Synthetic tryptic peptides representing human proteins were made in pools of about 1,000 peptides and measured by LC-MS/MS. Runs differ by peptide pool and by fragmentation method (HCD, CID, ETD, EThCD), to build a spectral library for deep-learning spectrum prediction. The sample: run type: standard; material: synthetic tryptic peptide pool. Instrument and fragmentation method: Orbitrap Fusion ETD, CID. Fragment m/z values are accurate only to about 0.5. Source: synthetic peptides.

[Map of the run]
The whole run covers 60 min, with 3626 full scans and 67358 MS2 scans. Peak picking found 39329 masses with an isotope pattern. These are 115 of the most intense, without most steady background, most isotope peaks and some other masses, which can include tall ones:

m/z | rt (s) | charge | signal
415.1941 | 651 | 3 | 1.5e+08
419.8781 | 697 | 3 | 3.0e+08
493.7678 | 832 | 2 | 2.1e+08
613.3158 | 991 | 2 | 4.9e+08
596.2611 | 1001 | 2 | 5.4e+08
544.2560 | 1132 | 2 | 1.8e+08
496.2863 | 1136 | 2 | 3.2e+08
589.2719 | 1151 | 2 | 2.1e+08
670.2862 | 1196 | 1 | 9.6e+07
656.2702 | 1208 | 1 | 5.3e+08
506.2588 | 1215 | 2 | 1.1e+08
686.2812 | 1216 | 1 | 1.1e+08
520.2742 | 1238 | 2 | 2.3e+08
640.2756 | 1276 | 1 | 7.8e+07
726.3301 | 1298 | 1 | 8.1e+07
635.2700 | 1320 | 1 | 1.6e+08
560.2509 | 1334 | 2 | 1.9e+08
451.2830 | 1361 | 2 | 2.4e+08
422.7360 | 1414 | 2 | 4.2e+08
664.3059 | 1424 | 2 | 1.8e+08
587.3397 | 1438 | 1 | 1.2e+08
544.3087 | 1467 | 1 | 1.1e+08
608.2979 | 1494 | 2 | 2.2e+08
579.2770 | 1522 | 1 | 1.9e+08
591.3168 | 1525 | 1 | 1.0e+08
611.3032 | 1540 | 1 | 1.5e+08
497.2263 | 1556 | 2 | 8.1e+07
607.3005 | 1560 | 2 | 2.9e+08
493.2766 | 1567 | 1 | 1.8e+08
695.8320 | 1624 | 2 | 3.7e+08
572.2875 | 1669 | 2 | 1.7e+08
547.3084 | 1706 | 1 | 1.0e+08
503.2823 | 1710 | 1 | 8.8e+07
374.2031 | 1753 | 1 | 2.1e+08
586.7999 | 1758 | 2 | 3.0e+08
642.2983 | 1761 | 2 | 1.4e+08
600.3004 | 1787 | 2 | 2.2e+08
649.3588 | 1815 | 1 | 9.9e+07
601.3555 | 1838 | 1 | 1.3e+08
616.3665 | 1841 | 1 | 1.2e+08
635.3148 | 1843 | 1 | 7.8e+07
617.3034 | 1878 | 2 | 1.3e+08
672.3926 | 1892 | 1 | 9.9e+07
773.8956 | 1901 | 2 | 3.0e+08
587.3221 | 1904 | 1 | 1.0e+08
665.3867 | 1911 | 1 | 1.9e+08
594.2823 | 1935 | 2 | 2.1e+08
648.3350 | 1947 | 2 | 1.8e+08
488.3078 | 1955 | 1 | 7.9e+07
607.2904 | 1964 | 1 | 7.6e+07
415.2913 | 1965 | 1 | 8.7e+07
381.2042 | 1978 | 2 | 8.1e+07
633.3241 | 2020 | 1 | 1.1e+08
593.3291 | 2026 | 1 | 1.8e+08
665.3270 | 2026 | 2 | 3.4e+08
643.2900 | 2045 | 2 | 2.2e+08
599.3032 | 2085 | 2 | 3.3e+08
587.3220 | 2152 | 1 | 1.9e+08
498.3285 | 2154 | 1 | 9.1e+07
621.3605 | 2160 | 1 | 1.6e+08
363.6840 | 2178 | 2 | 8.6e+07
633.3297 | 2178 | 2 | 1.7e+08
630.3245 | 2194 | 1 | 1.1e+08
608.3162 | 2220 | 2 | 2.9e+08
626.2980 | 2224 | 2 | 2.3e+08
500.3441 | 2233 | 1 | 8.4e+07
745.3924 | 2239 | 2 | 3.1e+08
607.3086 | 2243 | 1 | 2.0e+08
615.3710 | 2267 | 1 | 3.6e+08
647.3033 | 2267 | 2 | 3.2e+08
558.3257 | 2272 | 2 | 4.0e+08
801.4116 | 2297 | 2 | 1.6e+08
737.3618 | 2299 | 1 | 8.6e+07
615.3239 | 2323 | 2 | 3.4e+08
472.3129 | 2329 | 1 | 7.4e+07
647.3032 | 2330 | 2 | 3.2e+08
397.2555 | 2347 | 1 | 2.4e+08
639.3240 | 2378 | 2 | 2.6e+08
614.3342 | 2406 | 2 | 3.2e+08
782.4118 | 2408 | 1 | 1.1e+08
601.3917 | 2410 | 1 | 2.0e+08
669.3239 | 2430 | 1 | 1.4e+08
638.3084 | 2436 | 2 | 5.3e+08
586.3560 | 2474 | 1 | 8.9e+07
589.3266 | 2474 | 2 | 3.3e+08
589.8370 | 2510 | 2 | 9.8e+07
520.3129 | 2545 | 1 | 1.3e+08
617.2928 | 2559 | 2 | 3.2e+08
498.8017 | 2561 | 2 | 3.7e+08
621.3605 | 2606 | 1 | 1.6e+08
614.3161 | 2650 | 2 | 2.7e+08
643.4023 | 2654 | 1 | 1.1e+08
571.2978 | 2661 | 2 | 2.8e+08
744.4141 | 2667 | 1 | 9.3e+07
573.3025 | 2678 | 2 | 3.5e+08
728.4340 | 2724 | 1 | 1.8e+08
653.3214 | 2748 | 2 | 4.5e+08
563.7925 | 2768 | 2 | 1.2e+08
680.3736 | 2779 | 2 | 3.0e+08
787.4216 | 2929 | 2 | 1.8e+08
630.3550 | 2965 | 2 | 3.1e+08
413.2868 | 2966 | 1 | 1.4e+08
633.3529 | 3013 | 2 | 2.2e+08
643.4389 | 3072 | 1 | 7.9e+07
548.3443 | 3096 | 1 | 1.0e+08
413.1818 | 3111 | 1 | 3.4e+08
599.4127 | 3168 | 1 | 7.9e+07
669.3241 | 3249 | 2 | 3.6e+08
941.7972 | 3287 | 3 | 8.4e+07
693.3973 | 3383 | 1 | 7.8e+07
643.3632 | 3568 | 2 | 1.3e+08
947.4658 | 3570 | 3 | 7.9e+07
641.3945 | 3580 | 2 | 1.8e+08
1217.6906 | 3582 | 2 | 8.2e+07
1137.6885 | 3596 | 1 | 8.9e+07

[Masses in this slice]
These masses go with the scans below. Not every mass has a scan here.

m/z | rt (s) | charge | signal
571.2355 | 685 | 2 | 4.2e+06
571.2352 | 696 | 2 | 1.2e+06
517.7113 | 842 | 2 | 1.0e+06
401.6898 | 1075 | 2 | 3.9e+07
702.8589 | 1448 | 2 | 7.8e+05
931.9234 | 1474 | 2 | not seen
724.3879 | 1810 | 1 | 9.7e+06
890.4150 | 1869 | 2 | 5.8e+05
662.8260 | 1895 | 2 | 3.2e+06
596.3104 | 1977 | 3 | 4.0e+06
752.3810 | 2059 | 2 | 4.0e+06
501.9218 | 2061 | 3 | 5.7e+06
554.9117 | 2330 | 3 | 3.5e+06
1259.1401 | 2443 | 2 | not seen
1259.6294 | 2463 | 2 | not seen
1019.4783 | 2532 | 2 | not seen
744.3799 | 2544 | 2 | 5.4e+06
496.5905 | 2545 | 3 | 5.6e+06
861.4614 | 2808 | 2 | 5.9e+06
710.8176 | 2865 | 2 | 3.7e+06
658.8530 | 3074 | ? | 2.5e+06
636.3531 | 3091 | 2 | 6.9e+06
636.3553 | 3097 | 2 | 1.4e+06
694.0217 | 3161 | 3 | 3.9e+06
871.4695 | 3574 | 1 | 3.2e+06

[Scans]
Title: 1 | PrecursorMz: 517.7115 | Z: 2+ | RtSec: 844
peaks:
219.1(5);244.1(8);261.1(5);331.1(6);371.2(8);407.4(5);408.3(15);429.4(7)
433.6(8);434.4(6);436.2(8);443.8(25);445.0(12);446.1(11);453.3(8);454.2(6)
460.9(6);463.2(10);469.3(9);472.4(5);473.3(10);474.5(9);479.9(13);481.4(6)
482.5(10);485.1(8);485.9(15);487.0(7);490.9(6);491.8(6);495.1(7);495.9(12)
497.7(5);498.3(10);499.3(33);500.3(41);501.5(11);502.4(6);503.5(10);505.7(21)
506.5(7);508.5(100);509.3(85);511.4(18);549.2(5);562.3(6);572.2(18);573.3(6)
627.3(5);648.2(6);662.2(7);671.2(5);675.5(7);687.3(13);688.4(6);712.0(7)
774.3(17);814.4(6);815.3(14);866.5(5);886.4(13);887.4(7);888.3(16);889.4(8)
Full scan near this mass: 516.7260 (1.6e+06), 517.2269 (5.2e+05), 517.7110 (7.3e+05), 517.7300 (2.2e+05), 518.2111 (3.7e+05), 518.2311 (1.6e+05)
Shortlist:
1. HGYDVDSNQ (0.99)
Peak assignments: 261.1 y2 | 463.2 y4 | 562.3 y5 | 473.3 b4 | 572.2 b5 | 687.3 b6 | 774.3 b7 | 888.3 b8 | 244.1 y2-NH3 | 331.1 y3-NH3 | 508.5 precursor-H2O++ | 573.3 b5 isotope | 688.4 b6 isotope | 889.4 b8 isotope

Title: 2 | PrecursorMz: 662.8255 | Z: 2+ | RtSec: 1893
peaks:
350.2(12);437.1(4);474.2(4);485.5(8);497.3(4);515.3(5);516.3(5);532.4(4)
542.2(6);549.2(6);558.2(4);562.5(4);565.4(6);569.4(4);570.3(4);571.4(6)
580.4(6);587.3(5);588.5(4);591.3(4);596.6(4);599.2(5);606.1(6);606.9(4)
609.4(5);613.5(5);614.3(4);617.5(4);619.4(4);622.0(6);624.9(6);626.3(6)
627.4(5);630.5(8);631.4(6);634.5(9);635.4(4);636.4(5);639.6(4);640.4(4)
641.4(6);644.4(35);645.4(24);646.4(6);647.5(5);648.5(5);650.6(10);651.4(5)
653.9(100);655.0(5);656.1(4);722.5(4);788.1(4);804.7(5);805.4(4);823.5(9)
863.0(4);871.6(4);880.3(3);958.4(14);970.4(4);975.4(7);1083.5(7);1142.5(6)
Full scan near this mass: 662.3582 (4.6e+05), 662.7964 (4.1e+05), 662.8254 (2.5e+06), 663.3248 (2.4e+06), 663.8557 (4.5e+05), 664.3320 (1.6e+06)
Shortlist:
1. QILM(+15.99)EEKSPSF (0.99)
Peak assignments: 350.2 y3 | 565.4 y5 | 823.5 y7 | 970.4 y8 | 1083.5 y9 | 975.4 b8 | 805.4 y7-H2O | 871.6 b7-NH3 | 958.4 b8-NH3 | 1142.5 b10-NH3 | 653.9 precursor-H2O++

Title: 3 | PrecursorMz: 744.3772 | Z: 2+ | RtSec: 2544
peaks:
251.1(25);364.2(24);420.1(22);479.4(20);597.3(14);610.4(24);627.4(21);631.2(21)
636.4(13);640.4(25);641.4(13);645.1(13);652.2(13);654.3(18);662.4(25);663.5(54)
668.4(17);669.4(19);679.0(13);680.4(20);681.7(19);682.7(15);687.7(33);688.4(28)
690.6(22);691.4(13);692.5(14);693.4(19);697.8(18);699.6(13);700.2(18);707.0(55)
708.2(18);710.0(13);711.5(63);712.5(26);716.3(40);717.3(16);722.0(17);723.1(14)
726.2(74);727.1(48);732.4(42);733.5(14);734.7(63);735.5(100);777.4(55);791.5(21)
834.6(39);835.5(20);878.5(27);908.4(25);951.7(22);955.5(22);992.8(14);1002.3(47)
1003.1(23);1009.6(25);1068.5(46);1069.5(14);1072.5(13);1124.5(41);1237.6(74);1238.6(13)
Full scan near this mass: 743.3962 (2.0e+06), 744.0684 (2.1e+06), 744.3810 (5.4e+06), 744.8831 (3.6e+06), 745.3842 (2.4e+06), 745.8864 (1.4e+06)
Shortlist:
1. LHIDMTPFLKESG (0.90)
Peak assignments: 420.1 y4 | 680.4 y6 | 777.4 y7 | 878.5 y8 | 1009.6 y9 | 1124.5 y10 | 1237.6 y11 | 251.1 b2 | 364.2 b3 | 479.4 b4 | 610.4 b5 | 711.5 b6 | 955.5 b8 | 1068.5 b9 | 663.5 b11++ | 707.0 b12++ | 693.4 b6-H2O | 735.5 precursor-H2O++ | 712.5 b6 isotope | 1069.5 b9 isotope | 1238.6 y11 isotope

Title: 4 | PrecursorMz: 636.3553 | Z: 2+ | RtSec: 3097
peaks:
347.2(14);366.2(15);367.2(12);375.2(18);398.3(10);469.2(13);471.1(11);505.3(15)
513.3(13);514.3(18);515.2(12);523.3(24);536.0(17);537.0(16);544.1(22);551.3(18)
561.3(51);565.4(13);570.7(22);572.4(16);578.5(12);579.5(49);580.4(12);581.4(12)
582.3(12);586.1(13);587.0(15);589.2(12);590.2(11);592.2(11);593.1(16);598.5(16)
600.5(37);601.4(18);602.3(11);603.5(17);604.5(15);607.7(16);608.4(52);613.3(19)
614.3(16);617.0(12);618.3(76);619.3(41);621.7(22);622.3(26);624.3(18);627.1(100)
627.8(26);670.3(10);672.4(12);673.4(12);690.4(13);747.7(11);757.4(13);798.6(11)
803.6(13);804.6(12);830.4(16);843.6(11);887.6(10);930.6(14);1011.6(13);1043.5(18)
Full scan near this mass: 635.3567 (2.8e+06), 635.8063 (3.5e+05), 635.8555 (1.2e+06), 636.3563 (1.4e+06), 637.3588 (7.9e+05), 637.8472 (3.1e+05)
Shortlist:
1. GLISAFTIAHEL (0.99)
Peak assignments: 398.3 y3 | 469.2 y4 | 582.3 y5 | 830.4 y7 | 589.2 b6 | 690.4 b7 | 803.6 b8 | 1011.6 b10 | 672.4 b7-H2O | 627.1 precursor-H2O++

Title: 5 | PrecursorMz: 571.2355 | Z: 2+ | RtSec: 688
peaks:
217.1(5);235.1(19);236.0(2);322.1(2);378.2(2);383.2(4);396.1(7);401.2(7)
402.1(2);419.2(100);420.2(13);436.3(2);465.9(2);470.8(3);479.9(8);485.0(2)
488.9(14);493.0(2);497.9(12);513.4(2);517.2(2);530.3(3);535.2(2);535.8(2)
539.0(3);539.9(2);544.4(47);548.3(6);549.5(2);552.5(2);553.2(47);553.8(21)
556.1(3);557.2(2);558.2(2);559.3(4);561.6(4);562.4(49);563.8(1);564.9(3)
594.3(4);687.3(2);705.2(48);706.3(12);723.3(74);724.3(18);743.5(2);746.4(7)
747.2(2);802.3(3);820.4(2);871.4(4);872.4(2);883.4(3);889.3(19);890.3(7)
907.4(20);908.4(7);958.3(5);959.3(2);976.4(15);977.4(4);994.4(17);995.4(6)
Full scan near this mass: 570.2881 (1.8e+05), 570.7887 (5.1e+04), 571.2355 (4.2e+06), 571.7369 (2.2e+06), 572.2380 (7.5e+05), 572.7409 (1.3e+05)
Shortlist:
1. EEHPTEPSSE (0.99)
Peak assignments: 235.1 y2 | 322.1 y3 | 419.2 y4 | 548.3 y5 | 746.4 y7 | 883.4 y8 | 396.1 b3 | 594.3 b5 | 723.3 b6 | 820.4 b7 | 907.4 b8 | 994.4 b9 | 217.1 y2-H2O | 401.2 y4-H2O | 530.3 y5-H2O | 705.2 b6-H2O | 802.3 b7-H2O | 889.3 b8-H2O | 976.4 b9-H2O | 488.9 b9-H2O++ | 497.9 b9++ or y9-H2O++ | 562.4 precursor-H2O++ | 402.1 y4-H2O isotope | 420.2 y4 isotope | 706.3 b6-H2O isotope | 724.3 b6 isotope | 747.2 y7 isotope | 890.3 b8-H2O isotope | 908.4 b8 isotope | 977.4 b9-H2O isotope | 995.4 b9 isotope

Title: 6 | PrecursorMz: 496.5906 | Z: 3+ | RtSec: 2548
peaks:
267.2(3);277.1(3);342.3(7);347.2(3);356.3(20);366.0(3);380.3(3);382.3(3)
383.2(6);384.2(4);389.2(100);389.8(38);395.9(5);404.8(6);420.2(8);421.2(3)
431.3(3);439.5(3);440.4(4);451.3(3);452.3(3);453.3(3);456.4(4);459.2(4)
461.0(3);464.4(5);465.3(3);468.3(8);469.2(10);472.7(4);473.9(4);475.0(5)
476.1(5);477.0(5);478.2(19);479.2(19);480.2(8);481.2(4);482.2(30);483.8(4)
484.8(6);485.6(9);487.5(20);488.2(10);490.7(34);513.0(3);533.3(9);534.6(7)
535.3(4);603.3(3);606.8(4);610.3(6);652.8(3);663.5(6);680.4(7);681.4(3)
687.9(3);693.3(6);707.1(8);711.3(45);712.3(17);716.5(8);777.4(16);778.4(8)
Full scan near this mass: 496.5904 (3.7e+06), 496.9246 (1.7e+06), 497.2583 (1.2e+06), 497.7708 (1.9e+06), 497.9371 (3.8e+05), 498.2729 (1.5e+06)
Same neutral mass as scan 3, in a different charge state and at about the same time. Shared peaks include scan 3's b6, y4, y6 and y7.
Shortlist:
1. LHIDMTPFLKESG (0.99)
Peak assignments: 420.2 y4 | 533.3 y5 | 680.4 y6 | 777.4 y7 | 389.2 y7++ | 687.9 y12++ | 711.3 b6 | 356.3 b6++ | 478.2 b8++ | 469.2 b8-H2O++ | 490.7 precursor-H2O+++ | 421.2 y4 isotope | 681.4 y6 isotope | 712.3 b6 isotope | 778.4 y7 isotope

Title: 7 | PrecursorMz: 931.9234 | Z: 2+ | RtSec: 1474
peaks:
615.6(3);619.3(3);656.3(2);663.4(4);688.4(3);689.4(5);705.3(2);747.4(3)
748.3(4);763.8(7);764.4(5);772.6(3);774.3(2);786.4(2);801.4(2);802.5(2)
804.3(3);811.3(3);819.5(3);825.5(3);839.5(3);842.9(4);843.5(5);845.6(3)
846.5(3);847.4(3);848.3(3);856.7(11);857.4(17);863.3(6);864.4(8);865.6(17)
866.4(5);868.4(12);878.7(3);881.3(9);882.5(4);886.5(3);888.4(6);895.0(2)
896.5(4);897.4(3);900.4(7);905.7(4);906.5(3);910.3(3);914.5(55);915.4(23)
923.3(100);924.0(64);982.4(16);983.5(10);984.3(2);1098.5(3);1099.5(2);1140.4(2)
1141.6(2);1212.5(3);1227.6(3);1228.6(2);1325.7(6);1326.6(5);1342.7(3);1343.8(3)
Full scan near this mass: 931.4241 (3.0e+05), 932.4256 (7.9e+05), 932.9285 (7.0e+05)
Shortlist:
1. QLEHQSSAPHNISNWD (0.99)
Peak assignments: 748.3 y6 | 982.4 y8 | 1140.4 y10 | 1227.6 y11 | 881.3 b8 | 1342.7 b12 | 865.6 b15++ | 619.3 b5-NH3 | 705.3 b6-H2O | 863.3 b8-H2O | 864.4 b8-NH3 | 1098.5 b10-NH3 | 1212.5 b11-NH3 | 1325.7 b12-NH3 | 923.3 precursor-H2O++ | 882.5 b8 isotope | 983.5 y8 isotope | 1099.5 b10-NH3 isotope | 1228.6 y11 isotope | 1326.6 b12-NH3 isotope | 1343.8 b12 isotope

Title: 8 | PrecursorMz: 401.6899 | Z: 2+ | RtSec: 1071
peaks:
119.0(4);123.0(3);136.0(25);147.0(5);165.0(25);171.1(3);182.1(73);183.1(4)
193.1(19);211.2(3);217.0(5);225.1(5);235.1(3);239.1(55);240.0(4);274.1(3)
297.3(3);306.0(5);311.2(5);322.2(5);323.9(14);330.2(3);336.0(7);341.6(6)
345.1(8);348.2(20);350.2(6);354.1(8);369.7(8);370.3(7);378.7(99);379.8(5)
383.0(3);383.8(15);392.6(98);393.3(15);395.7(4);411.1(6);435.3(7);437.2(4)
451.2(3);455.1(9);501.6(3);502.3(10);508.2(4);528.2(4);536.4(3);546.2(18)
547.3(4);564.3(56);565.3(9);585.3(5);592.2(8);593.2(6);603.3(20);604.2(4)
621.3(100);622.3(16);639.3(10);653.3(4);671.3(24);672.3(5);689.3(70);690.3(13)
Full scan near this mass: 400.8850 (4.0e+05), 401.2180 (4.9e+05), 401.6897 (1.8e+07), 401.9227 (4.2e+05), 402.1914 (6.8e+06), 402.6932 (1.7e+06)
Shortlist:
1. LPHSEGY (0.99)
Peak assignments: 182.1 y1 | 239.1 y2 | 455.1 y4 | 592.2 y5 | 689.3 y6 | 345.1 y6++ | 211.2 b2 | 348.2 b3 | 435.3 b4 | 564.3 b5 | 621.3 b6 | 165.0 y1-NH3 | 350.2 y3-H2O | 437.2 y4-H2O | 671.3 y6-H2O | 193.1 b2-H2O | 330.2 b3-H2O | 546.2 b5-H2O | 603.3 b6-H2O | 392.6 precursor-H2O++ | 136.0 imm(Y) | 547.3 b5-H2O isotope | 565.3 b5 isotope | 604.2 b6-H2O isotope | 622.3 b6 isotope | 672.3 y6-H2O isotope | 690.3 y6 isotope

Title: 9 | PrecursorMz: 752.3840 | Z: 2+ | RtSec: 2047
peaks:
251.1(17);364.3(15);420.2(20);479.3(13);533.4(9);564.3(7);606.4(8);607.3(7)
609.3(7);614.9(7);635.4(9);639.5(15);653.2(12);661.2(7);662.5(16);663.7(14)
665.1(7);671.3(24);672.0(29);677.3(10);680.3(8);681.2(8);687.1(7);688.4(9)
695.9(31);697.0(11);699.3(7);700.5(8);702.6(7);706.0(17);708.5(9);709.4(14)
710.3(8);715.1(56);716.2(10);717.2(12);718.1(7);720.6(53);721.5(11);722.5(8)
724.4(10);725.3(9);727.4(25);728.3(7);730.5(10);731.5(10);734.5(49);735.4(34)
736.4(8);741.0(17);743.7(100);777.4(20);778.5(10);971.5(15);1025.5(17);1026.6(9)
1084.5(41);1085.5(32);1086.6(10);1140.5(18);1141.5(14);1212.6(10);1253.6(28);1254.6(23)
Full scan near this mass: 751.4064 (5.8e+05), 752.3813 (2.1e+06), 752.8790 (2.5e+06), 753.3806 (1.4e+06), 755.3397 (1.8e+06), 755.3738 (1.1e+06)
Against scan 6, the neutral mass is about 16.00 Da heavier. Shared peaks include scan 6's y4, y5, y6 and y7. Moved by the same mass, divided by the ion's charge: scan 6's b6 to 727.4, y12++ to 695.9.
Shortlist:
1. LHIDM(+15.99)TPFLKESG (0.90)
Peak assignments: 420.2 y4 | 533.4 y5 | 680.3 y6 | 777.4 y7 | 1025.5 y9 | 1140.5 y10 | 1253.6 y11 | 695.9 y12++ | 251.1 b2 | 364.3 b3 | 479.3 b4 | 727.4 b6 | 971.5 b8 | 1084.5 b9 | 1212.6 b10 | 715.1 b12++ | 609.3 b5-NH3 | 709.4 b6-H2O | 699.3 a6 | 743.7 precursor-H2O++ | 710.3 b6-H2O isotope | 728.3 b6 isotope | 778.5 y7 isotope | 1026.6 y9 isotope | 1085.5 b9 isotope | 1141.5 y10 isotope | 1254.6 y11 isotope

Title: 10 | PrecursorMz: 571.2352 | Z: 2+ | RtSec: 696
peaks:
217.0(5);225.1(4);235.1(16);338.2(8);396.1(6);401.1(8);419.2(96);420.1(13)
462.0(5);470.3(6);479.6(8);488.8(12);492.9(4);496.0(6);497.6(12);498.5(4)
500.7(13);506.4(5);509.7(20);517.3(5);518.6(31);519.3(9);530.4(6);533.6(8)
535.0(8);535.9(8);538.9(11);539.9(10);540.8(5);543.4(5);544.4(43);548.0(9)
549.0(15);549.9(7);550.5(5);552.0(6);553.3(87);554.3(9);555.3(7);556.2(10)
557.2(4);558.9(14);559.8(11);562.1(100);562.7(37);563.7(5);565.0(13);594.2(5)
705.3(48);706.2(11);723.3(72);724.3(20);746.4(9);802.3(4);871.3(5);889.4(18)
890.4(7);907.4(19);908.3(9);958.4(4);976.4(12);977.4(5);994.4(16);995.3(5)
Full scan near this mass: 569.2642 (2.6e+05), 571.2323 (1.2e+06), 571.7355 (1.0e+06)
The same precursor as scan 5 and at about the same time. Recurring here: scan 5's b3, b5, b6, b8, b9, y2, y4 and y7.
Shortlist:
1. EEHPTEPSSE (0.99)
Peak assignments: 235.1 y2 | 419.2 y4 | 746.4 y7 | 396.1 b3 | 594.2 b5 | 723.3 b6 | 907.4 b8 | 994.4 b9 | 217.0 y2-H2O | 401.1 y4-H2O | 705.3 b6-H2O | 802.3 b7-H2O | 889.4 b8-H2O | 976.4 b9-H2O | 562.1 precursor-H2O++ | 420.1 y4 isotope | 706.2 b6-H2O isotope | 724.3 b6 isotope | 890.4 b8-H2O isotope | 908.3 b8 isotope | 995.3 b9 isotope

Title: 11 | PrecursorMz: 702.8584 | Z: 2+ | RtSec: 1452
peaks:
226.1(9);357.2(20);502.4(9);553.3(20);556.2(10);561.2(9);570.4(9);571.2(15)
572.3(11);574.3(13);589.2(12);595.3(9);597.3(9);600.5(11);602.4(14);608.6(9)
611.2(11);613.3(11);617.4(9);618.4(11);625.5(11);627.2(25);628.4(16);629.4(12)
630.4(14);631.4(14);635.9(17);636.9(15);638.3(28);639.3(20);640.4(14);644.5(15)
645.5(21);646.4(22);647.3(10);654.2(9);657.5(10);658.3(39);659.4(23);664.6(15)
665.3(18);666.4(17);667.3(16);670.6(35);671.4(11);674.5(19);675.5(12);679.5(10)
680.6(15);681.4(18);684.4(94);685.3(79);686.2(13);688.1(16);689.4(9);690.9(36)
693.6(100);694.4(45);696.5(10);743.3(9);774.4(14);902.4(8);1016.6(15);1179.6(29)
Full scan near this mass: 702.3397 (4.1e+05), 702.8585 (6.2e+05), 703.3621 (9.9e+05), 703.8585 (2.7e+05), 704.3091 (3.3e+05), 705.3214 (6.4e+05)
Shortlist:
1. PQYNQEASVLQK (0.99)
Peak assignments: 574.3 y5 | 645.5 y6 | 774.4 y7 | 902.4 y8 | 1016.6 y9 | 1179.6 y10 | 226.1 b2 | 631.4 b5 | 613.3 b5-H2O | 743.3 b6-NH3 | 693.6 precursor-H2O++

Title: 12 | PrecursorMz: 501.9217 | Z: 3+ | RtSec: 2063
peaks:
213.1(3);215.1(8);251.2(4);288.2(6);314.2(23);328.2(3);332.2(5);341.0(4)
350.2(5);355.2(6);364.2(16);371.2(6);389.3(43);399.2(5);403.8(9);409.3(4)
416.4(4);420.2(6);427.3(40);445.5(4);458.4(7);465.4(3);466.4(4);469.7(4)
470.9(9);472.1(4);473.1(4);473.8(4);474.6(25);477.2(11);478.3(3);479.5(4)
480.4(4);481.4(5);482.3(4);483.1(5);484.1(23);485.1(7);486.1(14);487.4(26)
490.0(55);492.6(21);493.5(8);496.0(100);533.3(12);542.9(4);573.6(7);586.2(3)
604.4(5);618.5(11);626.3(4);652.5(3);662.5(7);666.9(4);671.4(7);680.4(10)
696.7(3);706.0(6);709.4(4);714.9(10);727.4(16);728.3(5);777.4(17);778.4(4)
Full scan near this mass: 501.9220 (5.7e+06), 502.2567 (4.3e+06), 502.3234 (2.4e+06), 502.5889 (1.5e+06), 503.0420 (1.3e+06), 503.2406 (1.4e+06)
The same neutral mass as scan 9, at another charge and at about the same time. The peaks in common include that scan's b2, b6, b12++, y4, y5, y6 and y7.
Shortlist:
1. LHIDM(+15.99)TPFLKESG (0.99)
Peak assignments: 420.2 y4 | 533.3 y5 | 680.4 y6 | 777.4 y7 | 389.3 y7++ | 251.2 b2 | 626.3 b5 | 727.4 b6 | 486.1 b8++ | 714.9 b12++ | 618.5 y11-H2O++ | 403.8 b7-H2O++ | 364.2 b3 or b6++ | 477.2 b12+++ or b8-H2O++ | 496.0 precursor-H2O+++ | 728.3 b6 isotope | 778.4 y7 isotope

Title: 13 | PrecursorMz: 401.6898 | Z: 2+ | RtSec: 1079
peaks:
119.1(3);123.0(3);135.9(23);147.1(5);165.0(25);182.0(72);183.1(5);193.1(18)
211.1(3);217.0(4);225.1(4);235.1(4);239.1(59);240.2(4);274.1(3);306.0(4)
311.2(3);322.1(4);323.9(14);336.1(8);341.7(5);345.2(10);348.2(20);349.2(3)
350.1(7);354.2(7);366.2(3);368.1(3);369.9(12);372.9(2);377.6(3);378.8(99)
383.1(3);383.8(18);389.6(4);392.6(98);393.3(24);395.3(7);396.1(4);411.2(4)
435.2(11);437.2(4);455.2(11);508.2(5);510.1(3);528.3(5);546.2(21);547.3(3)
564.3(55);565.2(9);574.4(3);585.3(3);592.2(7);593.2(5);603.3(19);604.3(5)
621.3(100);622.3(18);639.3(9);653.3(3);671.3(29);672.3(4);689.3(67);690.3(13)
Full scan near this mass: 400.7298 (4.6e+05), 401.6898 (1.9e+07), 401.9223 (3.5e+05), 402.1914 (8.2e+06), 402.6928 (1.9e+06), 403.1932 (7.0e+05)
The same precursor as scan 8 and at about the same time. Shared peaks include that scan's b5, b6, y1, y2, y4, y5, y6 and y6++.
Shortlist:
1. LPHSEGY (0.99)
Peak assignments: 182.0 y1 | 239.1 y2 | 368.1 y3 | 455.2 y4 | 592.2 y5 | 689.3 y6 | 345.2 y6++ | 211.1 b2 | 348.2 b3 | 435.2 b4 | 564.3 b5 | 621.3 b6 | 350.1 y3-H2O | 437.2 y4-H2O | 671.3 y6-H2O | 336.1 y6-H2O++ | 193.1 b2-H2O | 546.2 b5-H2O | 603.3 b6-H2O | 392.6 precursor-H2O++ | 135.9 imm(Y) | 547.3 b5-H2O isotope | 565.2 b5 isotope | 604.3 b6-H2O isotope | 622.3 b6 isotope | 672.3 y6-H2O isotope | 690.3 y6 isotope

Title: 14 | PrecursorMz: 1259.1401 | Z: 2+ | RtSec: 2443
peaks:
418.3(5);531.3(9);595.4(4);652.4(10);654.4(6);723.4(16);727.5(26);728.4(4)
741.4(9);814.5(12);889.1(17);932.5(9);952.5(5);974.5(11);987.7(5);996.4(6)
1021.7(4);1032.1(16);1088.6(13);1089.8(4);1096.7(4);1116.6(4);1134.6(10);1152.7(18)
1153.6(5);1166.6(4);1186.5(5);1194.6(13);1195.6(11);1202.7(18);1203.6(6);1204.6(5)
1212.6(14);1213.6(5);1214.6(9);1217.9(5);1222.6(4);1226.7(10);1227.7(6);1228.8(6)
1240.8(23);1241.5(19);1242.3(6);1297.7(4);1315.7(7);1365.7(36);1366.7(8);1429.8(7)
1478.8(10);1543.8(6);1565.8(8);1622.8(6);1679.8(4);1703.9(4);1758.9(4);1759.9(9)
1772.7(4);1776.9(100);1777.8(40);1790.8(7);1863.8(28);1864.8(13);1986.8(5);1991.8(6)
Shortlist:
1. VLLEAGASPGGSIYNNC(+57.02)SPVLTAAR (0.99)
Peak assignments: 418.3 y4 | 531.3 y5 | 727.5 y7 | 814.5 y8 | 974.5 y9 | 1088.6 y10 | 1202.7 y11 | 1365.7 y12 | 1478.8 y13 | 1565.8 y14 | 1622.8 y15 | 1679.8 y16 | 1776.9 y17 | 889.1 y17++ | 1863.8 y18 | 932.5 y18++ | 996.4 y20++ | 1032.1 y21++ | 1096.7 y22++ | 654.4 b7 | 741.4 b8 | 952.5 b11 | 1152.7 b13 | 1315.7 b14 | 1429.8 b15 | 1543.8 b16 | 1703.9 b17 | 1790.8 b18 | 1986.8 b20 | 1758.9 y17-H2O | 1759.9 y17-NH3 | 723.4 b8-H2O | 1021.7 b12-H2O | 1134.6 b13-H2O | 1297.7 b14-H2O | 1772.7 b18-H2O | 728.4 y7 isotope | 1089.8 y10 isotope | 1153.6 b13 isotope | 1203.6 y11 isotope | 1366.7 y12 isotope | 1777.8 y17 isotope | 1864.8 y18 isotope

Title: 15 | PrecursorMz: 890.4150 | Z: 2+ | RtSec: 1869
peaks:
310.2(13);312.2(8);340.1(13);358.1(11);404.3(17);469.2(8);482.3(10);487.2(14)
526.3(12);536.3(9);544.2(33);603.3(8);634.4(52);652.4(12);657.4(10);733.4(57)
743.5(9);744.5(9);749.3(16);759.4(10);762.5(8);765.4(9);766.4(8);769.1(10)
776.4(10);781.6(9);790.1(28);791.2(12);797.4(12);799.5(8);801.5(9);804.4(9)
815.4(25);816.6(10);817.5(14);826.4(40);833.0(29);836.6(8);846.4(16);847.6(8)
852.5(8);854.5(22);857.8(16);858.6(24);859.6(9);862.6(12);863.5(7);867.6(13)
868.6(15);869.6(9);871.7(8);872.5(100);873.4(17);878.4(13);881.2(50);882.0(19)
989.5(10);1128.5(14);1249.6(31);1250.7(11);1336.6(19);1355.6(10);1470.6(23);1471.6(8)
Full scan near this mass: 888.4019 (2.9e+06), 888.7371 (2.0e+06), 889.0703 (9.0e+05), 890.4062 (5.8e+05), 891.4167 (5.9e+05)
Shortlist:
1. DGAAESPYSHLGGIDYK (0.99)
Peak assignments: 310.2 y2 | 652.4 y6 | 765.4 y7 | 989.5 y9 | 1249.6 y11 | 1336.6 y12 | 733.4 y13++ | 769.1 y14++ | 804.4 y15++ | 833.0 y16++ | 878.4 b9 | 1128.5 b11 | 1355.6 b14 | 1470.6 b15 | 817.5 b16++ | 881.2 precursor-H2O++ | 1250.7 y11 isotope | 1471.6 b15 isotope

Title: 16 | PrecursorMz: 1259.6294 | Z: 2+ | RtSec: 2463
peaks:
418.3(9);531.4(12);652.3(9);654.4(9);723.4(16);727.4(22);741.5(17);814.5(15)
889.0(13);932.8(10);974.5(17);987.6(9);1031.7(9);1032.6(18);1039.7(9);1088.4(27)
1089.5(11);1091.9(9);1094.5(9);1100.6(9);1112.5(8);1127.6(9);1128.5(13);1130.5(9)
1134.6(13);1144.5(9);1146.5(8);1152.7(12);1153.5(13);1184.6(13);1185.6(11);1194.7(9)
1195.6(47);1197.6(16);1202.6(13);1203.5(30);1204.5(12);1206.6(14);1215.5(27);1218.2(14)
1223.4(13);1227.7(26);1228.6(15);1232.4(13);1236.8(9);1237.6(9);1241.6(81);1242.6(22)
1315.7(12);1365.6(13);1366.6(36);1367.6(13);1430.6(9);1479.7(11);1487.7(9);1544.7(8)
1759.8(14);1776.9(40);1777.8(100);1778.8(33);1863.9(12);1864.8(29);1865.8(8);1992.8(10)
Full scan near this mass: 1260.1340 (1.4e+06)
Against scan 14, the neutral mass is about 0.98 Da heavier. The peaks in common include that scan's b14, y4, y5, y7, y8, y9, y10 and y18++.
Shortlist:
1. VLLEAGASPGGSIYN(+0.98)NC(+57.02)SPVLTAAR (0.80)
2. VLLEAGASPGGSIYNN(+0.98)C(+57.02)SPVLTAAR (0.20)
Peak assignments (best match): 418.3 y4 | 531.4 y5 | 727.4 y7 | 814.5 y8 | 974.5 y9 | 1088.4 y10 | 1203.5 y11 | 1366.6 y12 | 1479.7 y13 | 1777.8 y17 | 1864.8 y18 | 932.8 y18++ | 1992.8 y20 | 1032.6 y21++ | 1153.5 y23++ | 654.4 b7 | 741.5 b8 | 1152.7 b13 | 1315.7 b14 | 1430.6 b15 | 1544.7 b16 | 1759.8 y17-H2O | 723.4 b8-H2O | 1134.6 b13-H2O | 1089.5 y10 isotope | 1204.5 y11 isotope | 1367.6 y12 isotope | 1778.8 y17 isotope | 1865.8 y18 isotope

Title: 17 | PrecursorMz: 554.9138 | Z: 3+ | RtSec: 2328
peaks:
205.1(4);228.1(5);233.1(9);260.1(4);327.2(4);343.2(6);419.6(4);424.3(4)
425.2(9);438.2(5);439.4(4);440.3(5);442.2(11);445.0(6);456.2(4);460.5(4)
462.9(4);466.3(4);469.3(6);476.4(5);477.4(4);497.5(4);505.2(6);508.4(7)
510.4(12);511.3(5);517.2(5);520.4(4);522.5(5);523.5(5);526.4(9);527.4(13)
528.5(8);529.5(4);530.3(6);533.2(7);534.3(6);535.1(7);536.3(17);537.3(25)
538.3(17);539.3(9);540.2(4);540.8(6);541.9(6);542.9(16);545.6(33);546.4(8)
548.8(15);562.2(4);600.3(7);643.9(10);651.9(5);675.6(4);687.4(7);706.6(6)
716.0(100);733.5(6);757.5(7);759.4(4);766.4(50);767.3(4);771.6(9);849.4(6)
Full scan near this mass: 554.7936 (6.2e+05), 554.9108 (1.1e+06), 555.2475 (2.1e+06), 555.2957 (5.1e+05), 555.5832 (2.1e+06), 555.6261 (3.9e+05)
Shortlist:
1. MTGSSVFDYIHPGDH (0.99)
Peak assignments: 425.2 y4 | 562.2 y5 | 600.3 y10++ | 643.9 y11++ | 716.0 y13++ | 766.4 y14++ | 233.1 b2 | 205.1 a2

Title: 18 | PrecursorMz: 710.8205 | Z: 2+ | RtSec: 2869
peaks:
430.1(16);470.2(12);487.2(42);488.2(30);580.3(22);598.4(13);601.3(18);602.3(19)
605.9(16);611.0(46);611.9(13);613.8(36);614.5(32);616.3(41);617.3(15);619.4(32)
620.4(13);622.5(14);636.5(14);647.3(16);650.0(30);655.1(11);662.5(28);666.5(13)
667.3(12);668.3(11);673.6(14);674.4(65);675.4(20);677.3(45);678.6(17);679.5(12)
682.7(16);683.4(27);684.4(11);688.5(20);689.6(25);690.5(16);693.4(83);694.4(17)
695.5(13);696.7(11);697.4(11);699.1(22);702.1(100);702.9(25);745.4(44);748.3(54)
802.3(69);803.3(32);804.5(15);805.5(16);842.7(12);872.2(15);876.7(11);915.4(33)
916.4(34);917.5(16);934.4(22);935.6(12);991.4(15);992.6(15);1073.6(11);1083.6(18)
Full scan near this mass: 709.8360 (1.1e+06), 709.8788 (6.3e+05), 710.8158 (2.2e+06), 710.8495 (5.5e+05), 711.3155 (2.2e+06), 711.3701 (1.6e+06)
Shortlist:
1. SIFSAIWEGNC(+57.02)H (0.99)
Peak assignments: 430.1 y3 | 487.2 y4 | 616.3 y5 | 802.3 y6 | 915.4 y7 | 1073.6 y9 | 611.0 y10++ | 619.4 b6 | 805.5 b7 | 934.4 b8 | 991.4 b9 | 601.3 b6-H2O | 916.4 b8-H2O | 702.1 precursor-H2O++ | 617.3 y5 isotope | 620.4 b6 isotope | 803.3 y6 isotope | 917.5 b8-H2O isotope | 935.6 b8 isotope

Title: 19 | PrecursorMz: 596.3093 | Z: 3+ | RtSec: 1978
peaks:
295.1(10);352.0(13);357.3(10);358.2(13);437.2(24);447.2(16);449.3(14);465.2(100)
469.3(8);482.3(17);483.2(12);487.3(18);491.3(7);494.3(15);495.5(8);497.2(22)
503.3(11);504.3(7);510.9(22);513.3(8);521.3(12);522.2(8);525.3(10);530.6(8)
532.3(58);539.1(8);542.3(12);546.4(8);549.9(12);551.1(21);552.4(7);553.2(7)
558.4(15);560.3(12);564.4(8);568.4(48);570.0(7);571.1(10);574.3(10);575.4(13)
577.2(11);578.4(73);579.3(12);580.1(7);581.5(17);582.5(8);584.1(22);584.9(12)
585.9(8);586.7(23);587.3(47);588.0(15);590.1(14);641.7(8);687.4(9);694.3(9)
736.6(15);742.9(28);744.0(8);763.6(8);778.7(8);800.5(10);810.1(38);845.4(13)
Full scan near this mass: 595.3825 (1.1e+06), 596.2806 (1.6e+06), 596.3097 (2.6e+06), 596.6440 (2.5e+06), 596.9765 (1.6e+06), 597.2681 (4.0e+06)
Shortlist:
1. PAFTQAAYHLTVPENK (0.99)
Peak assignments: 487.3 y4 | 800.5 y7 | 736.6 y13++ | 810.1 y14++ | 845.4 y15++ | 494.3 b9++ | 551.1 y9++ or b10++ | 687.4 y6 or b7

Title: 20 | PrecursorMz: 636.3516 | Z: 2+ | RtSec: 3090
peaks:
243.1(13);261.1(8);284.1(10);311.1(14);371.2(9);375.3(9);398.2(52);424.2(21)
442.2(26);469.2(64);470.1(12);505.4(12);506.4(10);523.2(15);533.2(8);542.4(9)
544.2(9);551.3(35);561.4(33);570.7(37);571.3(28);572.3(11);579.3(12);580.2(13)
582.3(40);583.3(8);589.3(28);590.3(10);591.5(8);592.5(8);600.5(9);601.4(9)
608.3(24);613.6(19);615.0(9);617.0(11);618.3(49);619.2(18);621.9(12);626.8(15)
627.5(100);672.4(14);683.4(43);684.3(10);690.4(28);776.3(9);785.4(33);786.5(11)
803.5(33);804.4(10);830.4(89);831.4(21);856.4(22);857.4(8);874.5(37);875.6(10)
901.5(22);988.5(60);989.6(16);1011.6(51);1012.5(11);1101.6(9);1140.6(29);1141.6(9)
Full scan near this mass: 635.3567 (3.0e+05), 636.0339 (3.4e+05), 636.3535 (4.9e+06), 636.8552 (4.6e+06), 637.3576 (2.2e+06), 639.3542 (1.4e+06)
The same precursor as scan 4 and at about the same time. Recurring here: that scan's b6, b7, b8, b10, y3, y4, y5 and y7.
Shortlist:
1. GLISAFTIAHEL (0.99)
Peak assignments: 261.1 y2 | 398.2 y3 | 469.2 y4 | 582.3 y5 | 683.4 y6 | 830.4 y7 | 901.5 y8 | 988.5 y9 | 1101.6 y10 | 551.3 y10++ | 284.1 b3 | 371.2 b4 | 442.2 b5 | 589.3 b6 | 690.4 b7 | 803.5 b8 | 874.5 b9 | 1011.6 b10 | 1140.6 b11 | 570.7 b11++ | 243.1 y2-H2O | 424.2 b5-H2O | 571.3 b6-H2O | 672.4 b7-H2O | 785.4 b8-H2O | 856.4 b9-H2O | 627.5 precursor-H2O++ | 470.1 y4 isotope | 572.3 b6-H2O isotope | 583.3 y5 isotope | 590.3 b6 isotope | 684.3 y6 isotope | 786.5 b8-H2O isotope | 804.4 b8 isotope | 831.4 y7 isotope | 857.4 b9-H2O isotope | 875.6 b9 isotope | 989.6 y9 isotope | 1012.5 b10 isotope | 1141.6 b11 isotope

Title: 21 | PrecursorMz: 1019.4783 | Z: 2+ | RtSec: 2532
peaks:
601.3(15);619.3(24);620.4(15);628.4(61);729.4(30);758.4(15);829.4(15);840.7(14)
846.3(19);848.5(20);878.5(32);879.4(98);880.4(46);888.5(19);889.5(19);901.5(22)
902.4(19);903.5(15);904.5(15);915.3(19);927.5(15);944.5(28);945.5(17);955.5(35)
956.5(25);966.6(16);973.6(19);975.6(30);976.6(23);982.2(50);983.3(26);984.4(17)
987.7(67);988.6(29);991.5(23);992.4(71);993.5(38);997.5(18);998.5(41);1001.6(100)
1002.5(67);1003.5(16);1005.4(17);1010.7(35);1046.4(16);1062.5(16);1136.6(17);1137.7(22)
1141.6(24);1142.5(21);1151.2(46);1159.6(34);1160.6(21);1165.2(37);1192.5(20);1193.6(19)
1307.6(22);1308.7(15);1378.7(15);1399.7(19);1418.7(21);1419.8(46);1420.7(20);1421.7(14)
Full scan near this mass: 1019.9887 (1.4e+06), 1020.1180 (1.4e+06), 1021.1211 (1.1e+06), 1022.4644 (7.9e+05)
Shortlist:
1. C(+57.02)AGSGGQLDSILPHQSPAWG (0.90)
Peak assignments: 879.4 y8 | 992.4 y9 | 1192.5 y11 | 1307.6 y12 | 846.3 b9 | 1046.4 b11 | 1159.6 b12 | 982.2 b19++ | 975.6 y9-NH3 | 601.3 b7-NH3 | 829.4 b9-NH3 | 915.3 b10-H2O | 1141.6 b12-H2O | 1010.7 precursor-H2O++ | 880.4 y8 isotope | 976.6 y9-NH3 isotope | 993.5 y9 isotope | 1160.6 b12 isotope | 1308.7 y12 isotope

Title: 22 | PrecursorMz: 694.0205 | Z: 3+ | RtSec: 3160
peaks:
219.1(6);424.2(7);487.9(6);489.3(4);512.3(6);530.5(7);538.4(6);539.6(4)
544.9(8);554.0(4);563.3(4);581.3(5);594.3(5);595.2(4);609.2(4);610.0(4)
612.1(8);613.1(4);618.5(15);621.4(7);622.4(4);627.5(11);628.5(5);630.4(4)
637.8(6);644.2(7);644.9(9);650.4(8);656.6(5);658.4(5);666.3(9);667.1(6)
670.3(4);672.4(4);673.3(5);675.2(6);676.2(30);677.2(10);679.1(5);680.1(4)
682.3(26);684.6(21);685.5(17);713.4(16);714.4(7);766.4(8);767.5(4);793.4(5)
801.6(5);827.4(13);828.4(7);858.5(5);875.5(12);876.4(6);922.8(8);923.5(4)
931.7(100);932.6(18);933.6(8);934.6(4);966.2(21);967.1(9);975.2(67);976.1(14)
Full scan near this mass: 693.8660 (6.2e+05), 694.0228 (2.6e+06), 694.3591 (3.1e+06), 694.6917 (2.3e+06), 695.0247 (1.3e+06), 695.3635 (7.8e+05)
Shortlist:
1. LTTEHLYFTFNPHFISL (0.99)
Peak assignments: 219.1 y2 | 713.4 y6 | 827.4 y7 | 487.9 y8++ | 538.4 y9++ | 612.1 y10++ | 858.5 b7 | 627.5 b10++ | 801.6 b13++ | 931.7 b15++ | 975.2 b16++ | 618.5 b10-H2O++ | 966.2 b16-H2O++ | 650.4 b16+++ or y16-H2O+++ | 684.6 b11++ or y11-H2O++ | 714.4 y6 isotope | 828.4 y7 isotope

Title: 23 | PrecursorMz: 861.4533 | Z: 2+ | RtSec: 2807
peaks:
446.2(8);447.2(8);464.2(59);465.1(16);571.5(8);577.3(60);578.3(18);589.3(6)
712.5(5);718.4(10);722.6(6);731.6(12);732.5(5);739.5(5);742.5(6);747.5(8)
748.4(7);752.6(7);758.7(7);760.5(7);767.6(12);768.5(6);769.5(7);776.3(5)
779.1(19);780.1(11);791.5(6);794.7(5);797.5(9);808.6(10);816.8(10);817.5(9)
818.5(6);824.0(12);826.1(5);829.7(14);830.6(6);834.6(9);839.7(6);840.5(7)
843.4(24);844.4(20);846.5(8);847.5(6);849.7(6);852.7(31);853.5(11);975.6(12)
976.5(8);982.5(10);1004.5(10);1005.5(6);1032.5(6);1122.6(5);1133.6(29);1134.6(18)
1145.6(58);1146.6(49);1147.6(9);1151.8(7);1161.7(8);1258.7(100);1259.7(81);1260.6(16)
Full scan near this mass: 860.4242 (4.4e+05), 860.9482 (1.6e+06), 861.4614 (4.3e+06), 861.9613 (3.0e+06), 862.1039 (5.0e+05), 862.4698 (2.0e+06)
Shortlist:
1. LFQSIEKEGILPNSF (0.90)
Peak assignments: 464.2 y4 | 577.3 y5 | 747.5 y7 | 1004.5 y9 | 1133.6 y10 | 731.6 y13++ | 589.3 b5 | 718.4 b6 | 846.5 b7 | 975.6 b8 | 1032.5 b9 | 1145.6 b10 | 1258.7 b11 | 779.1 b14++ | 446.2 y4-H2O | 447.2 y4-NH3 | 852.7 precursor-H2O++ | 465.1 y4 isotope | 578.3 y5 isotope | 976.5 b8 isotope | 1005.5 y9 isotope | 1134.6 y10 isotope | 1146.6 b10 isotope | 1259.7 b11 isotope

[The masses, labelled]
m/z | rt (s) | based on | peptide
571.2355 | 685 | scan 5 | EEHPTEPSSE
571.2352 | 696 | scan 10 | EEHPTEPSSE
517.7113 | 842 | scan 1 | HGYDVDSNQ
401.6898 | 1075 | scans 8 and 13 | LPHSEGY
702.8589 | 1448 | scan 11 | PQYNQEASVLQK
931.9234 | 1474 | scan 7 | QLEHQSSAPHNISNWD
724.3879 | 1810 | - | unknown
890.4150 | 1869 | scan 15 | DGAAESPYSHLGGIDYK
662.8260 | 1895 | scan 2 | QILM(+15.99)EEKSPSF
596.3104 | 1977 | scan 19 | PAFTQAAYHLTVPENK
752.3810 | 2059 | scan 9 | LHIDM(+15.99)TPFLKESG
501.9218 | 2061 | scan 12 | LHIDM(+15.99)TPFLKESG
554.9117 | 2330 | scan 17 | MTGSSVFDYIHPGDH
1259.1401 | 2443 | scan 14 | VLLEAGASPGGSIYNNC(+57.02)SPVLTAAR
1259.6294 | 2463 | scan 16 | VLLEAGASPGGSIYN(+0.98)NC(+57.02)SPVLTAAR (site uncertain)
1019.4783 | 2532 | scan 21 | C(+57.02)AGSGGQLDSILPHQSPAWG
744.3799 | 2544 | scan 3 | LHIDMTPFLKESG
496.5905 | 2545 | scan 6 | LHIDMTPFLKESG
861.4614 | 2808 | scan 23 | LFQSIEKEGILPNSF
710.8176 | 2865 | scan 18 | SIFSAIWEGNC(+57.02)H
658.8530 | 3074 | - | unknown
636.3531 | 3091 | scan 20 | GLISAFTIAHEL
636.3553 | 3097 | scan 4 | GLISAFTIAHEL
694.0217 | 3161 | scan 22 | LTTEHLYFTFNPHFISL
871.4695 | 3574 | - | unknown